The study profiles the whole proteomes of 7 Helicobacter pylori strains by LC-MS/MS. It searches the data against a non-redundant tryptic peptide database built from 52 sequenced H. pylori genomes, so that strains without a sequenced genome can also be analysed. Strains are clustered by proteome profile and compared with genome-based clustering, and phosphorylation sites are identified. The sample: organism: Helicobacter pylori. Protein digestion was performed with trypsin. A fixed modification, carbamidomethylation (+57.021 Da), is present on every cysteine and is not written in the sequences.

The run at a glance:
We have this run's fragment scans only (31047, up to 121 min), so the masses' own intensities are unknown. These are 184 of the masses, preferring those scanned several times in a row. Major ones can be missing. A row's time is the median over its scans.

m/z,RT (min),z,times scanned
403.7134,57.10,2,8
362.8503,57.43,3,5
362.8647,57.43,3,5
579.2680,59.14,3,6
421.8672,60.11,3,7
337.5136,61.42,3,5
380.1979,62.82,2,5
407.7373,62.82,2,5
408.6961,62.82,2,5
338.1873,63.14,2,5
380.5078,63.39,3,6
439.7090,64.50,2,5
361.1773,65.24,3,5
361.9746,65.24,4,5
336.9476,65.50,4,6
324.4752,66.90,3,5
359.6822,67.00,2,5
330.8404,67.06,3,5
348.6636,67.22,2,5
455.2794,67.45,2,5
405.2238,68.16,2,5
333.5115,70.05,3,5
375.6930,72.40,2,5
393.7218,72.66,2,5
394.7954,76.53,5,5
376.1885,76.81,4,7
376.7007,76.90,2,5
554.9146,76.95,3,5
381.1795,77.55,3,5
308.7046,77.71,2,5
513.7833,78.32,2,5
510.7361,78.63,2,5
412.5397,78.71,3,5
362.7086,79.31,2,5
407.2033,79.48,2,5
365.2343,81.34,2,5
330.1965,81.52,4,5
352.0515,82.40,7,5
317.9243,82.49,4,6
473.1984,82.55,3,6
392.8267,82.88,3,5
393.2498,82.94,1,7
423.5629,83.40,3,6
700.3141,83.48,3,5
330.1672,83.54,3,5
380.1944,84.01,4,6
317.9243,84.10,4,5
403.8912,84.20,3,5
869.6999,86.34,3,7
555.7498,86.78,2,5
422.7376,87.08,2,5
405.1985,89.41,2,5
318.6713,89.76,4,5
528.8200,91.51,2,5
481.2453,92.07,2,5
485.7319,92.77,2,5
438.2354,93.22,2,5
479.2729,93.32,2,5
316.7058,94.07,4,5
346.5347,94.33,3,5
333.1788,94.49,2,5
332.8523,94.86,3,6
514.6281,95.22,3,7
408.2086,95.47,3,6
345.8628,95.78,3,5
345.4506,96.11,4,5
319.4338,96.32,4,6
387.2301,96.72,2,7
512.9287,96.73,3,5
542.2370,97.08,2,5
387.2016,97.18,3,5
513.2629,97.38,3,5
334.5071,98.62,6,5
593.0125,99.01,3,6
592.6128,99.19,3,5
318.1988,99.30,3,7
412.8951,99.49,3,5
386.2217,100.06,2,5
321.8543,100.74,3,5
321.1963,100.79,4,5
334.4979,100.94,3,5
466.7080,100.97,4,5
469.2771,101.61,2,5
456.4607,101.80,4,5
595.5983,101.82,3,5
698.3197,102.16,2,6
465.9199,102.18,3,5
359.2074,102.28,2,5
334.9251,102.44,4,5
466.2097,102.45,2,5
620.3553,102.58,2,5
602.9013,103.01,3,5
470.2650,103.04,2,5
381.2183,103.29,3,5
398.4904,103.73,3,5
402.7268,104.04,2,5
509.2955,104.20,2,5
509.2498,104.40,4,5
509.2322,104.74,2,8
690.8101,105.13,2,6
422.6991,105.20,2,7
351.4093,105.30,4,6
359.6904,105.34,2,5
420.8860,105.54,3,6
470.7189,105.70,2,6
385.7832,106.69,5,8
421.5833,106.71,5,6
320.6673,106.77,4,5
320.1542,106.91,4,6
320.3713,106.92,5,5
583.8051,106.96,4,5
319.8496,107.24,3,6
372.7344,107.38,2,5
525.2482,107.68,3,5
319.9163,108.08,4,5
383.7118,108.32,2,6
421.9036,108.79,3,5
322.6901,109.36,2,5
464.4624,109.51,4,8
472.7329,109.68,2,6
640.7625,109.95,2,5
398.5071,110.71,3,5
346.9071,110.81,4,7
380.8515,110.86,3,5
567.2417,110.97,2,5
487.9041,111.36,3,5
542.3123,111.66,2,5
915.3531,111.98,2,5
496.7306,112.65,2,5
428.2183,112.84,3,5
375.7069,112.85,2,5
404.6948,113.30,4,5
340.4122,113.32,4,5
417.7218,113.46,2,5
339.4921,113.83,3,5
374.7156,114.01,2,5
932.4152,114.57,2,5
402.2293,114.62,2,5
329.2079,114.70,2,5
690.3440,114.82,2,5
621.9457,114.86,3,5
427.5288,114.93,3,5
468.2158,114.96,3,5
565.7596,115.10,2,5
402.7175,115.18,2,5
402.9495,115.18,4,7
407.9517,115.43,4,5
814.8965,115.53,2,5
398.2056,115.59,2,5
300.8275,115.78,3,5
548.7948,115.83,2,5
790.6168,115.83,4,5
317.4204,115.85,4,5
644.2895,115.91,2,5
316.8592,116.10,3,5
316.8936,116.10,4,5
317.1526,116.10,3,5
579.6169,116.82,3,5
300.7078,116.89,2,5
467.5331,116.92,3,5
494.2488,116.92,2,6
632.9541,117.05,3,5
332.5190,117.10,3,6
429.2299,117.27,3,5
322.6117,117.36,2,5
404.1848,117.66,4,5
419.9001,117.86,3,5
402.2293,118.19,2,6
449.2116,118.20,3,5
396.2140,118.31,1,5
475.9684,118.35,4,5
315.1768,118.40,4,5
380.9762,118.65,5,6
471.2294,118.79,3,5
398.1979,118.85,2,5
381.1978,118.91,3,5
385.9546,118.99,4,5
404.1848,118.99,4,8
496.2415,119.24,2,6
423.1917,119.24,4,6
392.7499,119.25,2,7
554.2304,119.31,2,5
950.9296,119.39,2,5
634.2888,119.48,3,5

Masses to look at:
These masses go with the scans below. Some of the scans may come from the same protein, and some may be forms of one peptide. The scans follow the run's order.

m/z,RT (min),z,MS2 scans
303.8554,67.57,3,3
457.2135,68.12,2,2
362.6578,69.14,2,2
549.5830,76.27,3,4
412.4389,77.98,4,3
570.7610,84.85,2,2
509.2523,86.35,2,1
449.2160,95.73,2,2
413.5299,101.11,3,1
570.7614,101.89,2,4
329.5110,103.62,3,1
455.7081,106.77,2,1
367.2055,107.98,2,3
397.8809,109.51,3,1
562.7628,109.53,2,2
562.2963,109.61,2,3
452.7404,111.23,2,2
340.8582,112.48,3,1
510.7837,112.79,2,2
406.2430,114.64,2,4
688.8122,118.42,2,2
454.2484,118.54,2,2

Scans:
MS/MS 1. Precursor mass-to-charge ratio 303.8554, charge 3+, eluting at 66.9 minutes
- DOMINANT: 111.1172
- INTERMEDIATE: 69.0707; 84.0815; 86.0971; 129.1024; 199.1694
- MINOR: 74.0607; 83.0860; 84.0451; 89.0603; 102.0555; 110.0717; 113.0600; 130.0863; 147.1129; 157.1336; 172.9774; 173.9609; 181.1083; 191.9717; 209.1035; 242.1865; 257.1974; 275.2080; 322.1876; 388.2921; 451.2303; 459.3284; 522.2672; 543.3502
Candidate: HALEALKK [0.99]
Fragment matches: y(1)++ (74.0607); E-H2O immonium (84.0451); K-NH3 immonium (84.0815); L/I immonium (86.0971); E immonium (102.0555); H immonium (110.0717); y(1)-H2O (129.1024); y(1)-NH3 (130.0863); y(1) (147.1129); a(2) (181.1083); b(2) (209.1035); y(2)-H2O (257.1974); y(2) (275.2080); b(3) (322.1876); y(3) (388.2921); b(4) (451.2303); y(4) (459.3284); b(5) (522.2672)

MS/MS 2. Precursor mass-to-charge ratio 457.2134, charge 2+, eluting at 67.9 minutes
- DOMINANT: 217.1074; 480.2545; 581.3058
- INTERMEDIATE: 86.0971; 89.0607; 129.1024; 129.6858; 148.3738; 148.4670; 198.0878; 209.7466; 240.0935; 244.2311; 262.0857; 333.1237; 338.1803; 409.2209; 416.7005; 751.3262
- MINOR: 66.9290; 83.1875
Candidate: M[Oxidation]NATAAYR [0.99]
Fragment matches: b(2)-CH4SO (198.0878); b(2) (262.0857); b(3) (333.1237); y(2) (338.1803); y(3) (409.2209); y(4) (480.2545); y(5) (581.3058)

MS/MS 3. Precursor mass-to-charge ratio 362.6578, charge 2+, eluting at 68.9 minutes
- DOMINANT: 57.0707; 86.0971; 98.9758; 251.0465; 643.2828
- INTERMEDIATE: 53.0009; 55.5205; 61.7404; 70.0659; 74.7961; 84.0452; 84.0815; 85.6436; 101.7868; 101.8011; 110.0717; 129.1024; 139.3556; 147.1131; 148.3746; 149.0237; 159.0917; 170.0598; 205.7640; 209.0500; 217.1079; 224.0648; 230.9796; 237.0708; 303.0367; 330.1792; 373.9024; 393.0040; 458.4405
Candidate: none found

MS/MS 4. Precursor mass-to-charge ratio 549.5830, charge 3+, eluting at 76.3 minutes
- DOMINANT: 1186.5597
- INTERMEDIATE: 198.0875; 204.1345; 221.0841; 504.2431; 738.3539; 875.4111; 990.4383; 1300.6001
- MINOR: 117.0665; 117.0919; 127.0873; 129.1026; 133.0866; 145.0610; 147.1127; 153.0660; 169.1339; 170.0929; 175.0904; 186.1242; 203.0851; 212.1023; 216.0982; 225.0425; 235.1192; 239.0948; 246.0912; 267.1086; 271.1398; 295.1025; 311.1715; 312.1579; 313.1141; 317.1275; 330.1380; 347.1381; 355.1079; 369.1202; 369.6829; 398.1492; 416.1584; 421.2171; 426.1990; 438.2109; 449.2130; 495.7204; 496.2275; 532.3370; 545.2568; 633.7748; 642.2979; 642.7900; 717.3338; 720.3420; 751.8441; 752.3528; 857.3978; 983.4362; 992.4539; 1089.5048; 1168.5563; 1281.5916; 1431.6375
Candidate: GSAMNPVDHPHGGGEGK [0.99]
Fragment matches: a(2) (117.0665); y(1)-H2O (129.1026); b(2) (145.0610); y(1) (147.1127); internal AM-CO (175.0904); y(2)-H2O (186.1242); b(3)-H2O (198.0875); internal AM (203.0851); y(2) (204.1345); internal NP (212.1023); b(3) (216.0982); internal HP (235.1192); internal MN (246.0912); internal NPV (311.1715); internal PVD (312.1579); internal AMN (317.1275); b(4) (347.1381); y(8)++ (369.6829); internal NPVD (426.1990); y(9)++ (438.2109); internal PVDH (449.2130); y(10)++ (495.7204); y(6) (504.2431); y(11)++ (545.2568); y(13)-NH3++ (642.2979); y(8)-H2O (720.3420); y(8) (738.3539); y(15)++ (751.8441); y(9)-H2O (857.3978); y(9) (875.4111); y(10) (990.4383); y(11) (1089.5048); y(12)-H2O (1168.5563); y(12) (1186.5597); y(13) (1300.6001); y(14) (1431.6375)

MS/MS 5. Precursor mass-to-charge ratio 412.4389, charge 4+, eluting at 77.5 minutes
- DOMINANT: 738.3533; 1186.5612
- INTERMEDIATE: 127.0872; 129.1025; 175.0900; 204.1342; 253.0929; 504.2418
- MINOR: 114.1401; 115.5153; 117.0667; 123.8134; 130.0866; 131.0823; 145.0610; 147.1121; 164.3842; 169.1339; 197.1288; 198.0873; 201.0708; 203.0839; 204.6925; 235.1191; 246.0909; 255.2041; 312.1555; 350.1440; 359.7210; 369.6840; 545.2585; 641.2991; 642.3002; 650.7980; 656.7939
The same neutral mass as scan 4, at another charge. Recurring here: scan 4's b(2), y(1), y(2), y(6), y(8), y(8)++, y(11)++ and y(12).
Candidate: GSAMNPVDHPHGGGEGK [0.99]
Fragment matches: a(2) (117.0667); y(1)-H2O (129.1025); y(1)-NH3 (130.0866); b(2) (145.0610); y(1) (147.1121); internal PV-CO (169.1339); internal AM-CO (175.0900); internal PV (197.1288); b(3)-H2O (198.0873); internal AM (203.0839); y(2) (204.1342); internal HP (235.1191); internal MN (246.0909); internal DH (253.0929); internal PVD (312.1555); internal DHP (350.1440); y(8)++ (369.6840); y(6) (504.2418); y(11)++ (545.2585); y(7) (641.2991); y(8) (738.3533); y(12) (1186.5612)

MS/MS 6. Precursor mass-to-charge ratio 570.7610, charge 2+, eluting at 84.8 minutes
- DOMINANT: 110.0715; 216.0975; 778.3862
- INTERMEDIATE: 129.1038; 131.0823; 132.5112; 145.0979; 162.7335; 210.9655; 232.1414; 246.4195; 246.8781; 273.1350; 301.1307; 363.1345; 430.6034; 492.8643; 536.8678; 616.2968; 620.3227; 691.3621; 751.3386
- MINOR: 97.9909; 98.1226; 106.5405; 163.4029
Candidate: SAGM[Oxidation]SAQIM[Oxidation]GR [0.99]
Fragment matches: a(2) (131.0823); b(3) (216.0975); y(2) (232.1414); b(4) (363.1345); y(5) (620.3227); y(6) (691.3621); y(7) (778.3862)

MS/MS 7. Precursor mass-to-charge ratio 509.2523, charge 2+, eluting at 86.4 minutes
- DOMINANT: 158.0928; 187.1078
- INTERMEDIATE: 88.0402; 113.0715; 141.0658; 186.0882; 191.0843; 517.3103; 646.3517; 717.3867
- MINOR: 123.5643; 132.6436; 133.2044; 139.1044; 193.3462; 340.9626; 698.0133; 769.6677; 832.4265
Candidate: NADAEGTLAR [0.90]
Fragment matches: D immonium (88.0402); a(2) (158.0928); b(2) (186.0882); y(5) (517.3103); y(6) (646.3517); y(7) (717.3867); y(8) (832.4265)

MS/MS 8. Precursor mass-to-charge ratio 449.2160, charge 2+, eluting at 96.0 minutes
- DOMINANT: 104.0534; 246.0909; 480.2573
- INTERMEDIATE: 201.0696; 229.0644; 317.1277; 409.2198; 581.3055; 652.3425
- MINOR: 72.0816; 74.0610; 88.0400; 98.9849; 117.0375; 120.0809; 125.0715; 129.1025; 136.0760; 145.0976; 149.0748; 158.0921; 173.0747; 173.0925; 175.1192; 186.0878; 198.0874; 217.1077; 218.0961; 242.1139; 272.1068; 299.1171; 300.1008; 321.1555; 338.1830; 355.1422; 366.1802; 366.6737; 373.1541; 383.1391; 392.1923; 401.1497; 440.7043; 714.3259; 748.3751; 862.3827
Compared with scan 2, the neutral mass is about 15.99 Da lighter. The peaks in common include scan 2's y(2), y(3), y(4) and y(5). Moved by the same mass: that scan's b(2) to 246.0909, b(3) to 317.1277.
Candidate: MNATAAYR [0.99]
Fragment matches: T immonium (74.0610); M immonium (104.0534); Y immonium (136.0760); internal AT-CO (145.0976); y(1)-NH3 (158.0921); internal AT (173.0925); y(1) (175.1192); internal NA (186.0878); a(2) (218.0961); b(2)-NH3 (229.0644); b(2) (246.0909); b(3)-H2O (299.1171); b(3)-NH3 (300.1008); b(3) (317.1277); y(2)-NH3 (321.1555); y(2) (338.1830); y(3)-NH3 (392.1923); b(4)-NH3 (401.1497); y(3) (409.2198); prec-NH3++ (440.7043); y(4) (480.2573); y(5) (581.3055); y(6) (652.3425); y(7)-H2O (748.3751)

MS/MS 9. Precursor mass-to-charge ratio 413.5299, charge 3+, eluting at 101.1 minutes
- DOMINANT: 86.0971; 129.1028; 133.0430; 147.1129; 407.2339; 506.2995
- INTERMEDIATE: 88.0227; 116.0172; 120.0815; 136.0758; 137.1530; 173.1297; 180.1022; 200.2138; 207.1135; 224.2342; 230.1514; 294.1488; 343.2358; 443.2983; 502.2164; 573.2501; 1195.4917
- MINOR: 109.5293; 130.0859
Candidate: DKEEACVLM[Oxidation]K [0.99]
Fragment matches: L/I immonium (86.0971); y(1)-H2O (129.1028); y(1)-NH3 (130.0859); C(cam) immonium (133.0430); y(1) (147.1129); y(2)-CH4SO (230.1514); y(2) (294.1488); y(3)-CH4SO (343.2358); y(3) (407.2339); b(4) (502.2164); y(4) (506.2995); b(5) (573.2501)

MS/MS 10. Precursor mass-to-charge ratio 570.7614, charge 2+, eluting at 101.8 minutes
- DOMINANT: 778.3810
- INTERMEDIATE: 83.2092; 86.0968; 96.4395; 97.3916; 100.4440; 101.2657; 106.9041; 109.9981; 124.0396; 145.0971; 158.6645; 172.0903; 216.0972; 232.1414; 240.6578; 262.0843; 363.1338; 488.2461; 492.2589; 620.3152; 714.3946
Same precursor as scan 6, but 17 min later. Shared peaks include that scan's b(3), b(4), y(2), y(5) and y(7).
Candidate: SAGM[Oxidation]SAQIM[Oxidation]GR [0.99]
Fragment matches: L/I immonium (86.0968); b(3) (216.0972); y(2) (232.1414); b(4) (363.1338); y(4) (492.2589); y(5) (620.3152); y(7) (778.3810)

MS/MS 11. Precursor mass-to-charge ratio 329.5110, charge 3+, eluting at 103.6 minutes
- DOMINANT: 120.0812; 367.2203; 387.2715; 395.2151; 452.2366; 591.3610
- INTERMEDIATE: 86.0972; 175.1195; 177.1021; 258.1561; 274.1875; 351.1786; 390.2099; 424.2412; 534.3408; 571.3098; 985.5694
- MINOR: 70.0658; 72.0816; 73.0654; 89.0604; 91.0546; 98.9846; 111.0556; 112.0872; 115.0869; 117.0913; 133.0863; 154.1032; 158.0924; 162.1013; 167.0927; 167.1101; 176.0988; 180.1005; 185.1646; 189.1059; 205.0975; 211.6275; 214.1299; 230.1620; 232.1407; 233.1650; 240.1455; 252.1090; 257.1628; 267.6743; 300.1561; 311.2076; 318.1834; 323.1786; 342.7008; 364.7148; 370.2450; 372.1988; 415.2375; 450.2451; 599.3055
Candidate: NHVVFGTGR [0.98]
Fragment matches: V immonium (72.0816); R-NH3 immonium (112.0872); F immonium (120.0812); y(1)-NH3 (158.0924); y(1) (175.1195); y(2)-H2O (214.1299); y(2) (232.1407); b(2) (252.1090); a(3) (323.1786); b(3) (351.1786); y(4)-H2O (372.1988); y(4) (390.2099); b(4) (450.2451)
Further peaks fit a co-eluting peptide: RTHGFLVR, 3+, precursor 329.19. Ions: b(2) (258.1561); y(2) (274.1875); y(3) (387.2715); b(3) (395.2151); b(4) (452.2366); y(4) (534.3408); y(5) (591.3610); b(5) (599.3055)

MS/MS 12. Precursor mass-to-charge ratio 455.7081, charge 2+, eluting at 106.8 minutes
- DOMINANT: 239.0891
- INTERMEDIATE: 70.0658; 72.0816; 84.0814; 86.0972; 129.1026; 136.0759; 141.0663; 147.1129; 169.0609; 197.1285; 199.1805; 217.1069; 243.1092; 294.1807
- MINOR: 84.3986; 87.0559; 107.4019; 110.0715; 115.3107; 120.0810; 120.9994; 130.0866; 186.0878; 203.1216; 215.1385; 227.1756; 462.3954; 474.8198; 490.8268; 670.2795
Candidate: ANGCVDFK [0.95]
Fragment matches: V immonium (72.0816); K-NH3 immonium (84.0814); N immonium (87.0559); F immonium (120.0810); y(1)-H2O (129.1026); y(1)-NH3 (130.0866); y(1) (147.1129); b(2)-NH3 (169.0609); b(2) (186.0878); b(3) (243.1092); y(2) (294.1807)

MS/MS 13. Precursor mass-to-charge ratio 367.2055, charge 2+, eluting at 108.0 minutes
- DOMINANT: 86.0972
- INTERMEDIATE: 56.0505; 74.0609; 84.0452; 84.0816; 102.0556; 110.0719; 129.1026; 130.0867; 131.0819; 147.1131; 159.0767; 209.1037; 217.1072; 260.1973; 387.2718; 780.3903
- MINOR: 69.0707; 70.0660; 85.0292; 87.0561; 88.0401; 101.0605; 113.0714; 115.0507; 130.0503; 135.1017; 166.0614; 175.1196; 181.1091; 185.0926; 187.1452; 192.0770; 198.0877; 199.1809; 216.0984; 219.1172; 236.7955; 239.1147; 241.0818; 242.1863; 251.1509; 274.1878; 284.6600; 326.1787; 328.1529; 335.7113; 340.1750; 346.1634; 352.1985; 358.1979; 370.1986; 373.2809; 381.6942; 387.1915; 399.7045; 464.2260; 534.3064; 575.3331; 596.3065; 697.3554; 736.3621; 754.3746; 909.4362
Candidate: TGGMLVR [0.95]
Fragment matches: a(1) (74.0609); L/I immonium (86.0972); a(2) (131.0819); b(2) (159.0767); y(1) (175.1196); b(3)-H2O (198.0877); b(3) (216.0984); y(2) (274.1878); prec-H2O++ (358.1979); y(3) (387.2718); y(5) (575.3331)

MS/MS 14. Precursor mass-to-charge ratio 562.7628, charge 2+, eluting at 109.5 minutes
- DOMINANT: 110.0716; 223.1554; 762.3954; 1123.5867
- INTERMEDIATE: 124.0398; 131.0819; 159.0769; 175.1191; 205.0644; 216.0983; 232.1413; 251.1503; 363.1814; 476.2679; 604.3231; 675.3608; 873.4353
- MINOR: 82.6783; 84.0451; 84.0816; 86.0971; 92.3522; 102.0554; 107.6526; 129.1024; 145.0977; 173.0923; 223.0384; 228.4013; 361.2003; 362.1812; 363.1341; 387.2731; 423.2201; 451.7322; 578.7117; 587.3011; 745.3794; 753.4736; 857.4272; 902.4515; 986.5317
Against scan 6, the neutral mass is about 16.00 Da lighter. Recurring here: scan 6's b(3), b(4) and y(2). Moved by the same mass: that scan's y(5) to 604.3231, y(6) to 675.3608, y(7) to 762.3954.
Candidate: SAGM[Oxidation]SAQIMGR [0.99]
Fragment matches: Q-NH3 immonium (84.0451); L/I immonium (86.0971); a(2) (131.0819); b(2) (159.0769); y(1) (175.1191); internal GM[Oxidation] (205.0644); b(3) (216.0983); y(2) (232.1413); b(4) (363.1341); y(3) (363.1814); y(4) (476.2679); y(5)-NH3 (587.3011); y(5) (604.3231); y(6) (675.3608); y(7) (762.3954); y(9)-CH4SO (902.4515)

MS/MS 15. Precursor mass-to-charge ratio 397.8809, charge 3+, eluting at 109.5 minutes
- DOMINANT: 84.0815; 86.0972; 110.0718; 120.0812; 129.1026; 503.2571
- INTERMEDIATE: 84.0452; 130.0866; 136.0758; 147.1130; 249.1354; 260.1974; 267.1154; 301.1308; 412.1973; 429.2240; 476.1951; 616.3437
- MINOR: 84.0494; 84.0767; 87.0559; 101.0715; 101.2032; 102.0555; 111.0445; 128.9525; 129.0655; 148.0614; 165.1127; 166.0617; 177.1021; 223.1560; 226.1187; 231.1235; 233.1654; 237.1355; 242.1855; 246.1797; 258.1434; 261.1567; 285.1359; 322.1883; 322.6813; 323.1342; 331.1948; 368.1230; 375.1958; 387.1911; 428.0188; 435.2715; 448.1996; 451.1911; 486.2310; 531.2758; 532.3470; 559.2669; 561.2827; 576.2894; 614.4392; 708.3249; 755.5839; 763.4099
Candidate: KYHFLGANNK [0.99]
Fragment matches: K-NH3 immonium (84.0815); L/I immonium (86.0972); N immonium (87.0559); internal GA-CO (101.0715); H immonium (110.0718); F immonium (120.0812); internal GA (129.0655); y(1)-H2O (129.1026); y(1)-NH3 (130.0866); Y immonium (136.0758); y(1) (147.1130); y(2) (261.1567); internal HF (285.1359); internal YH (301.1308); y(3) (375.1958); b(3)-NH3 (412.1973); b(3) (429.2240); internal YHF (448.1996); y(5)-NH3 (486.2310); y(5) (503.2571); b(4)-NH3 (559.2669); internal YHFL (561.2827); b(4) (576.2894); y(6) (616.3437); y(7) (763.4099)

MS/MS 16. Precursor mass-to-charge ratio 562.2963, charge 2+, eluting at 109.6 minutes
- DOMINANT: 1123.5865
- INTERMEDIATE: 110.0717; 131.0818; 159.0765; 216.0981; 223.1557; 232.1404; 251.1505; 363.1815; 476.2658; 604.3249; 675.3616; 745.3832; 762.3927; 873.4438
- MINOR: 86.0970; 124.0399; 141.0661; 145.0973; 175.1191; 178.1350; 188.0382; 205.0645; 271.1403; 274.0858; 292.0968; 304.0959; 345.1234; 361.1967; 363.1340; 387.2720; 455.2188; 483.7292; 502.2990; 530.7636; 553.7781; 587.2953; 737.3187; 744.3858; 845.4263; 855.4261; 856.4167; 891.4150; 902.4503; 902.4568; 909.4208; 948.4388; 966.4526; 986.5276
Candidate: HIQNEDVLR [0.99]
Fragment matches: L/I immonium (86.0970); H immonium (110.0717); y(1) (175.1191); a(2) (223.1557); b(2) (251.1505); b(3)-H2O (361.1967); y(3) (387.2720); y(4) (502.2990); prec-NH3++ (553.7781); b(6) (737.3187); y(6) (745.3832); y(7)-H2O (855.4261); y(7)-NH3 (856.4167); y(7) (873.4438); y(8) (986.5276); prec (1123.5865)
Further peaks fit a co-eluting peptide: SAGM[Oxidation]SAQIMGR, 2+, precursor 562.76. Ions: b(2) (159.0765); b(3) (216.0981); y(2) (232.1404); b(4) (363.1340); y(3) (363.1815); y(4) (476.2658); y(5) (604.3249); y(6) (675.3616); y(7) (762.3927); y(9) (966.4526)

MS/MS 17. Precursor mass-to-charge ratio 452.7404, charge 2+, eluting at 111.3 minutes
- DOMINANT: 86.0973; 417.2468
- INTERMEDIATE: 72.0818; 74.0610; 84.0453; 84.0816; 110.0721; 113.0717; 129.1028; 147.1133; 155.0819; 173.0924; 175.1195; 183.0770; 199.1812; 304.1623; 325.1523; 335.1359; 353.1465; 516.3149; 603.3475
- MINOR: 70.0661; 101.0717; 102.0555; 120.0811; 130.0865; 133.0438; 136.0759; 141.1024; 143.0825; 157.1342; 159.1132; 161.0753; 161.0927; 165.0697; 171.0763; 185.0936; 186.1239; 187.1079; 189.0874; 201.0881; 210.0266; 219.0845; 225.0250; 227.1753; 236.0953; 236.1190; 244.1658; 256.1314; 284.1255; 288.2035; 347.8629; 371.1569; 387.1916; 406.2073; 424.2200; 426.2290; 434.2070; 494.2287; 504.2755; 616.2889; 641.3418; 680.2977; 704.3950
Candidate: EATSVLER [0.99]
Fragment matches: V immonium (72.0818); T immonium (74.0610); E-H2O immonium (84.0453); L/I immonium (86.0973); a(1) (102.0555); internal SV-CO (159.1132); internal TS-CO (161.0927); internal TS-H2O (171.0763); a(2) (173.0924); y(1) (175.1195); b(2)-H2O (183.0770); internal SV (187.1079); internal TS (189.0874); b(2) (201.0881); b(3)-H2O (284.1255); y(2) (304.1623); b(4)-H2O (371.1569); y(3) (417.2468); y(4) (516.3149); y(5) (603.3475); y(6) (704.3950)

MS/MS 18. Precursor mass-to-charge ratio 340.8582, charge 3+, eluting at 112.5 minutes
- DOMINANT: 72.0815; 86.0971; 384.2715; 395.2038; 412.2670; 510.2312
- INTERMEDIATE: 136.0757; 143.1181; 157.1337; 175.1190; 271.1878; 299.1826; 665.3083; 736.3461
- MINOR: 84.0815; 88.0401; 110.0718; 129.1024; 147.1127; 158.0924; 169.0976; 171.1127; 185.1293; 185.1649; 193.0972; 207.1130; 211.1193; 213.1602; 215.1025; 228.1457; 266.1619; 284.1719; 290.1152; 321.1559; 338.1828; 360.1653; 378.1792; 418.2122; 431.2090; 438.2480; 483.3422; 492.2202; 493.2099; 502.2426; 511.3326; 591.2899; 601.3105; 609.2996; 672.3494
Candidate: RAAIVDGYR [0.99]
Fragment matches: V immonium (72.0815); L/I immonium (86.0971); D immonium (88.0401); Y immonium (136.0757); y(1)-NH3 (158.0924); y(1) (175.1190); internal IV-CO (185.1649); b(2)-NH3 (211.1193); internal IV (213.1602); internal VD (215.1025); b(2) (228.1457); a(3) (271.1878); b(3) (299.1826); y(2)-NH3 (321.1559); y(2) (338.1828); y(3)-NH3 (378.1792); a(4) (384.2715); y(3) (395.2038); b(4) (412.2670); a(5) (483.3422); y(4)-H2O (492.2202); y(4)-NH3 (493.2099); y(4) (510.2312); b(5) (511.3326); y(5)-H2O (591.2899); y(5) (609.2996)
Further peaks fit a co-eluting peptide: ALVAYAM[Oxidation]HK, 3+, precursor 340.52. Ions: y(1) (147.1127); b(2) (185.1293); y(2) (284.1719); y(3) (431.2090); y(4) (502.2426); y(5) (665.3083); y(6) (736.3461)

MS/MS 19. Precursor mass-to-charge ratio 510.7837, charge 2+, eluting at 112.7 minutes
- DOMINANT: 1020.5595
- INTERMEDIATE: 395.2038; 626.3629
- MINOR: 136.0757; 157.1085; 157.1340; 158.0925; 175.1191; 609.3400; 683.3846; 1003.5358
Candidate: RAAIVDGYR [0.90]
Fragment matches: Y immonium (136.0757); y(1)-H2O (157.1085); y(1)-NH3 (158.0925); y(1) (175.1191); y(3) (395.2038); b(6)-NH3 (609.3400); b(6) (626.3629); b(7) (683.3846); prec (1020.5595)

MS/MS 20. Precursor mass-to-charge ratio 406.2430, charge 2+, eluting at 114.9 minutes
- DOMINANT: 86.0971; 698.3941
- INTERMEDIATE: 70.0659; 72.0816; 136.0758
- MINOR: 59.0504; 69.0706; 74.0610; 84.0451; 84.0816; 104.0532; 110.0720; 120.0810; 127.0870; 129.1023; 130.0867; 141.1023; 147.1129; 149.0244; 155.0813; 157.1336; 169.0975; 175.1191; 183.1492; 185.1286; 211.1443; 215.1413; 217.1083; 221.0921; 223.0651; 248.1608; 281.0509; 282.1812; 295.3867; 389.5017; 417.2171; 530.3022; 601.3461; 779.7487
Candidate: IPAINQR [0.90]
Fragment matches: P immonium (70.0659); Q-NH3 immonium (84.0451); L/I immonium (86.0971); internal PA-CO (141.1023); internal AI-CO (157.1336); internal PA (169.0975); y(1) (175.1191); a(2) (183.1492); internal AI (185.1286); b(2) (211.1443); b(3) (282.1812); y(3) (417.2171); y(4) (530.3022); y(5) (601.3461); y(6) (698.3941)

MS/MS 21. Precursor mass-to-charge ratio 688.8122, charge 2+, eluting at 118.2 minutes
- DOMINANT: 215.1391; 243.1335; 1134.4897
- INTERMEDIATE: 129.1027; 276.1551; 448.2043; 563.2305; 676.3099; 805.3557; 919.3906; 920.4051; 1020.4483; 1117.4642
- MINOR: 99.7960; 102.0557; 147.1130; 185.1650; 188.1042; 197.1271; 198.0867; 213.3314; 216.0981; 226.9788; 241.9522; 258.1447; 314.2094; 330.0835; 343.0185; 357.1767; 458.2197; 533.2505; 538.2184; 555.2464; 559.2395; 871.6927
Candidate: LENTNELDGDEK [0.99]
Fragment matches: E immonium (102.0557); y(1)-H2O (129.1027); y(1) (147.1130); internal NT-CO (188.1042); internal NT-H2O (198.0867); a(2) (215.1391); internal NT (216.0981); b(2) (243.1335); y(2)-H2O (258.1447); y(2) (276.1551); b(3) (357.1767); y(4) (448.2043); b(4) (458.2197); y(10)-NH3++ (559.2395); y(5) (563.2305); y(6) (676.3099); y(7) (805.3557); y(8) (919.3906); y(9) (1020.4483); y(10)-NH3 (1117.4642); y(10) (1134.4897)

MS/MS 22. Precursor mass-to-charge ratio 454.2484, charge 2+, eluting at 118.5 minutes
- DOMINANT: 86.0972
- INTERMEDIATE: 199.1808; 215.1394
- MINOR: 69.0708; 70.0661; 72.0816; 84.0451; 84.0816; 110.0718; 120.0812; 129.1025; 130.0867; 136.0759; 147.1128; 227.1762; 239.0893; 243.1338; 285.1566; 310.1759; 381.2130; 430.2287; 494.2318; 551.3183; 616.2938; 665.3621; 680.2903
Candidate: IENGIAYK [0.98]
Fragment matches: E-H2O immonium (84.0451); K-NH3 immonium (84.0816); L/I immonium (86.0972); y(1)-H2O (129.1025); y(1)-NH3 (130.0867); Y immonium (136.0759); y(1) (147.1128); a(2) (215.1394); b(2) (243.1338); internal NGI (285.1566); y(2) (310.1759); y(3) (381.2130); y(5) (551.3183); y(6) (665.3621)

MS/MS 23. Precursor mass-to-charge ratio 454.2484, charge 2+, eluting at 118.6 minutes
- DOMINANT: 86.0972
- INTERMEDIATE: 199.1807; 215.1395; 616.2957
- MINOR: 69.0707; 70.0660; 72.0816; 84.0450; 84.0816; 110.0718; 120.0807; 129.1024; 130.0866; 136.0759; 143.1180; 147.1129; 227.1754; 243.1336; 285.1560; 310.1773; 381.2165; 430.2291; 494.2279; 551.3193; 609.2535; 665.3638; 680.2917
The same precursor as scan 22 and at about the same time. Recurring here: scan 22's b(2), y(1), y(2), y(3), y(5) and y(6).
Candidate: IENGIAYK [0.98]
Fragment matches: E-H2O immonium (84.0450); K-NH3 immonium (84.0816); L/I immonium (86.0972); y(1)-H2O (129.1024); y(1)-NH3 (130.0866); Y immonium (136.0759); y(1) (147.1129); a(2) (215.1395); b(2) (243.1336); internal NGI (285.1560); y(2) (310.1773); y(3) (381.2165); y(5) (551.3193); y(6) (665.3638)

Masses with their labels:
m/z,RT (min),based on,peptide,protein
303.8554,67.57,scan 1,HALEALKK,oorC
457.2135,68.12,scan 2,M[Oxidation]NATAAYR,TonB-dependent receptor (A0AAX0RKT6)
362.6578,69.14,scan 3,unknown,-
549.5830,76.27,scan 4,GSAMNPVDHPHGGGEGK,rplB
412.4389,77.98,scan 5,GSAMNPVDHPHGGGEGK,rplB
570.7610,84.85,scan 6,SAGM[Oxidation]SAQIM[Oxidation]GR,rplB
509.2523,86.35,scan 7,NADAEGTLAR,TonB-dependent receptor (A0AAX0RKT6)
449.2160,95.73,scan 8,MNATAAYR,TonB-dependent receptor (A0AAX0RKT6)
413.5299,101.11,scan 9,DKEEACVLM[Oxidation]K,carB
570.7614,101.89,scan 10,SAGM[Oxidation]SAQIM[Oxidation]GR,rplB
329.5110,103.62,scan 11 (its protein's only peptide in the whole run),NHVVFGTGR,SDR family oxidoreductase (A0A438Y0S4) (rests on one peptide)
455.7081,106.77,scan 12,ANGCVDFK,glcD
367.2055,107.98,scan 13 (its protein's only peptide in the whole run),TGGMLVR,hemN (rests on one peptide)
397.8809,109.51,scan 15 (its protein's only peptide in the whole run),KYHFLGANNK,Restriction endonuclease (A0A496JDE3) (rests on one peptide)
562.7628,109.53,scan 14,SAGM[Oxidation]SAQIMGR,rplB
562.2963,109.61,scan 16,HIQNEDVLR,pdxJ
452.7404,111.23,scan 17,EATSVLER,HP_0888 (or a close relative)
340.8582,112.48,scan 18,RAAIVDGYR,Uncharacterized protein (A0A086RTE3)
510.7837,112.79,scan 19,RAAIVDGYR,Uncharacterized protein (A0A086RTE3)
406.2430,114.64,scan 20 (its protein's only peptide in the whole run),IPAINQR,Outer membrane protein (A0AB74KMB0) (rests on one peptide)
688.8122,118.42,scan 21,LENTNELDGDEK,flgE
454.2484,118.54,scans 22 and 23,IENGIAYK,guaC

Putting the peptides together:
- Scans 2, 7 and 8: 2 peptides of TonB-dependent receptor (BB432_00385, A0AAX0RKT6). These scans cover residues 175-182 and 436-445 of its 863 residues.
- Scans 4, 5, 6, 10 and 14: 2 peptides of Large ribosomal subunit protein uL2 (rplB, P56030). These scans cover residues 158-168 and 223-239 of its 276 residues.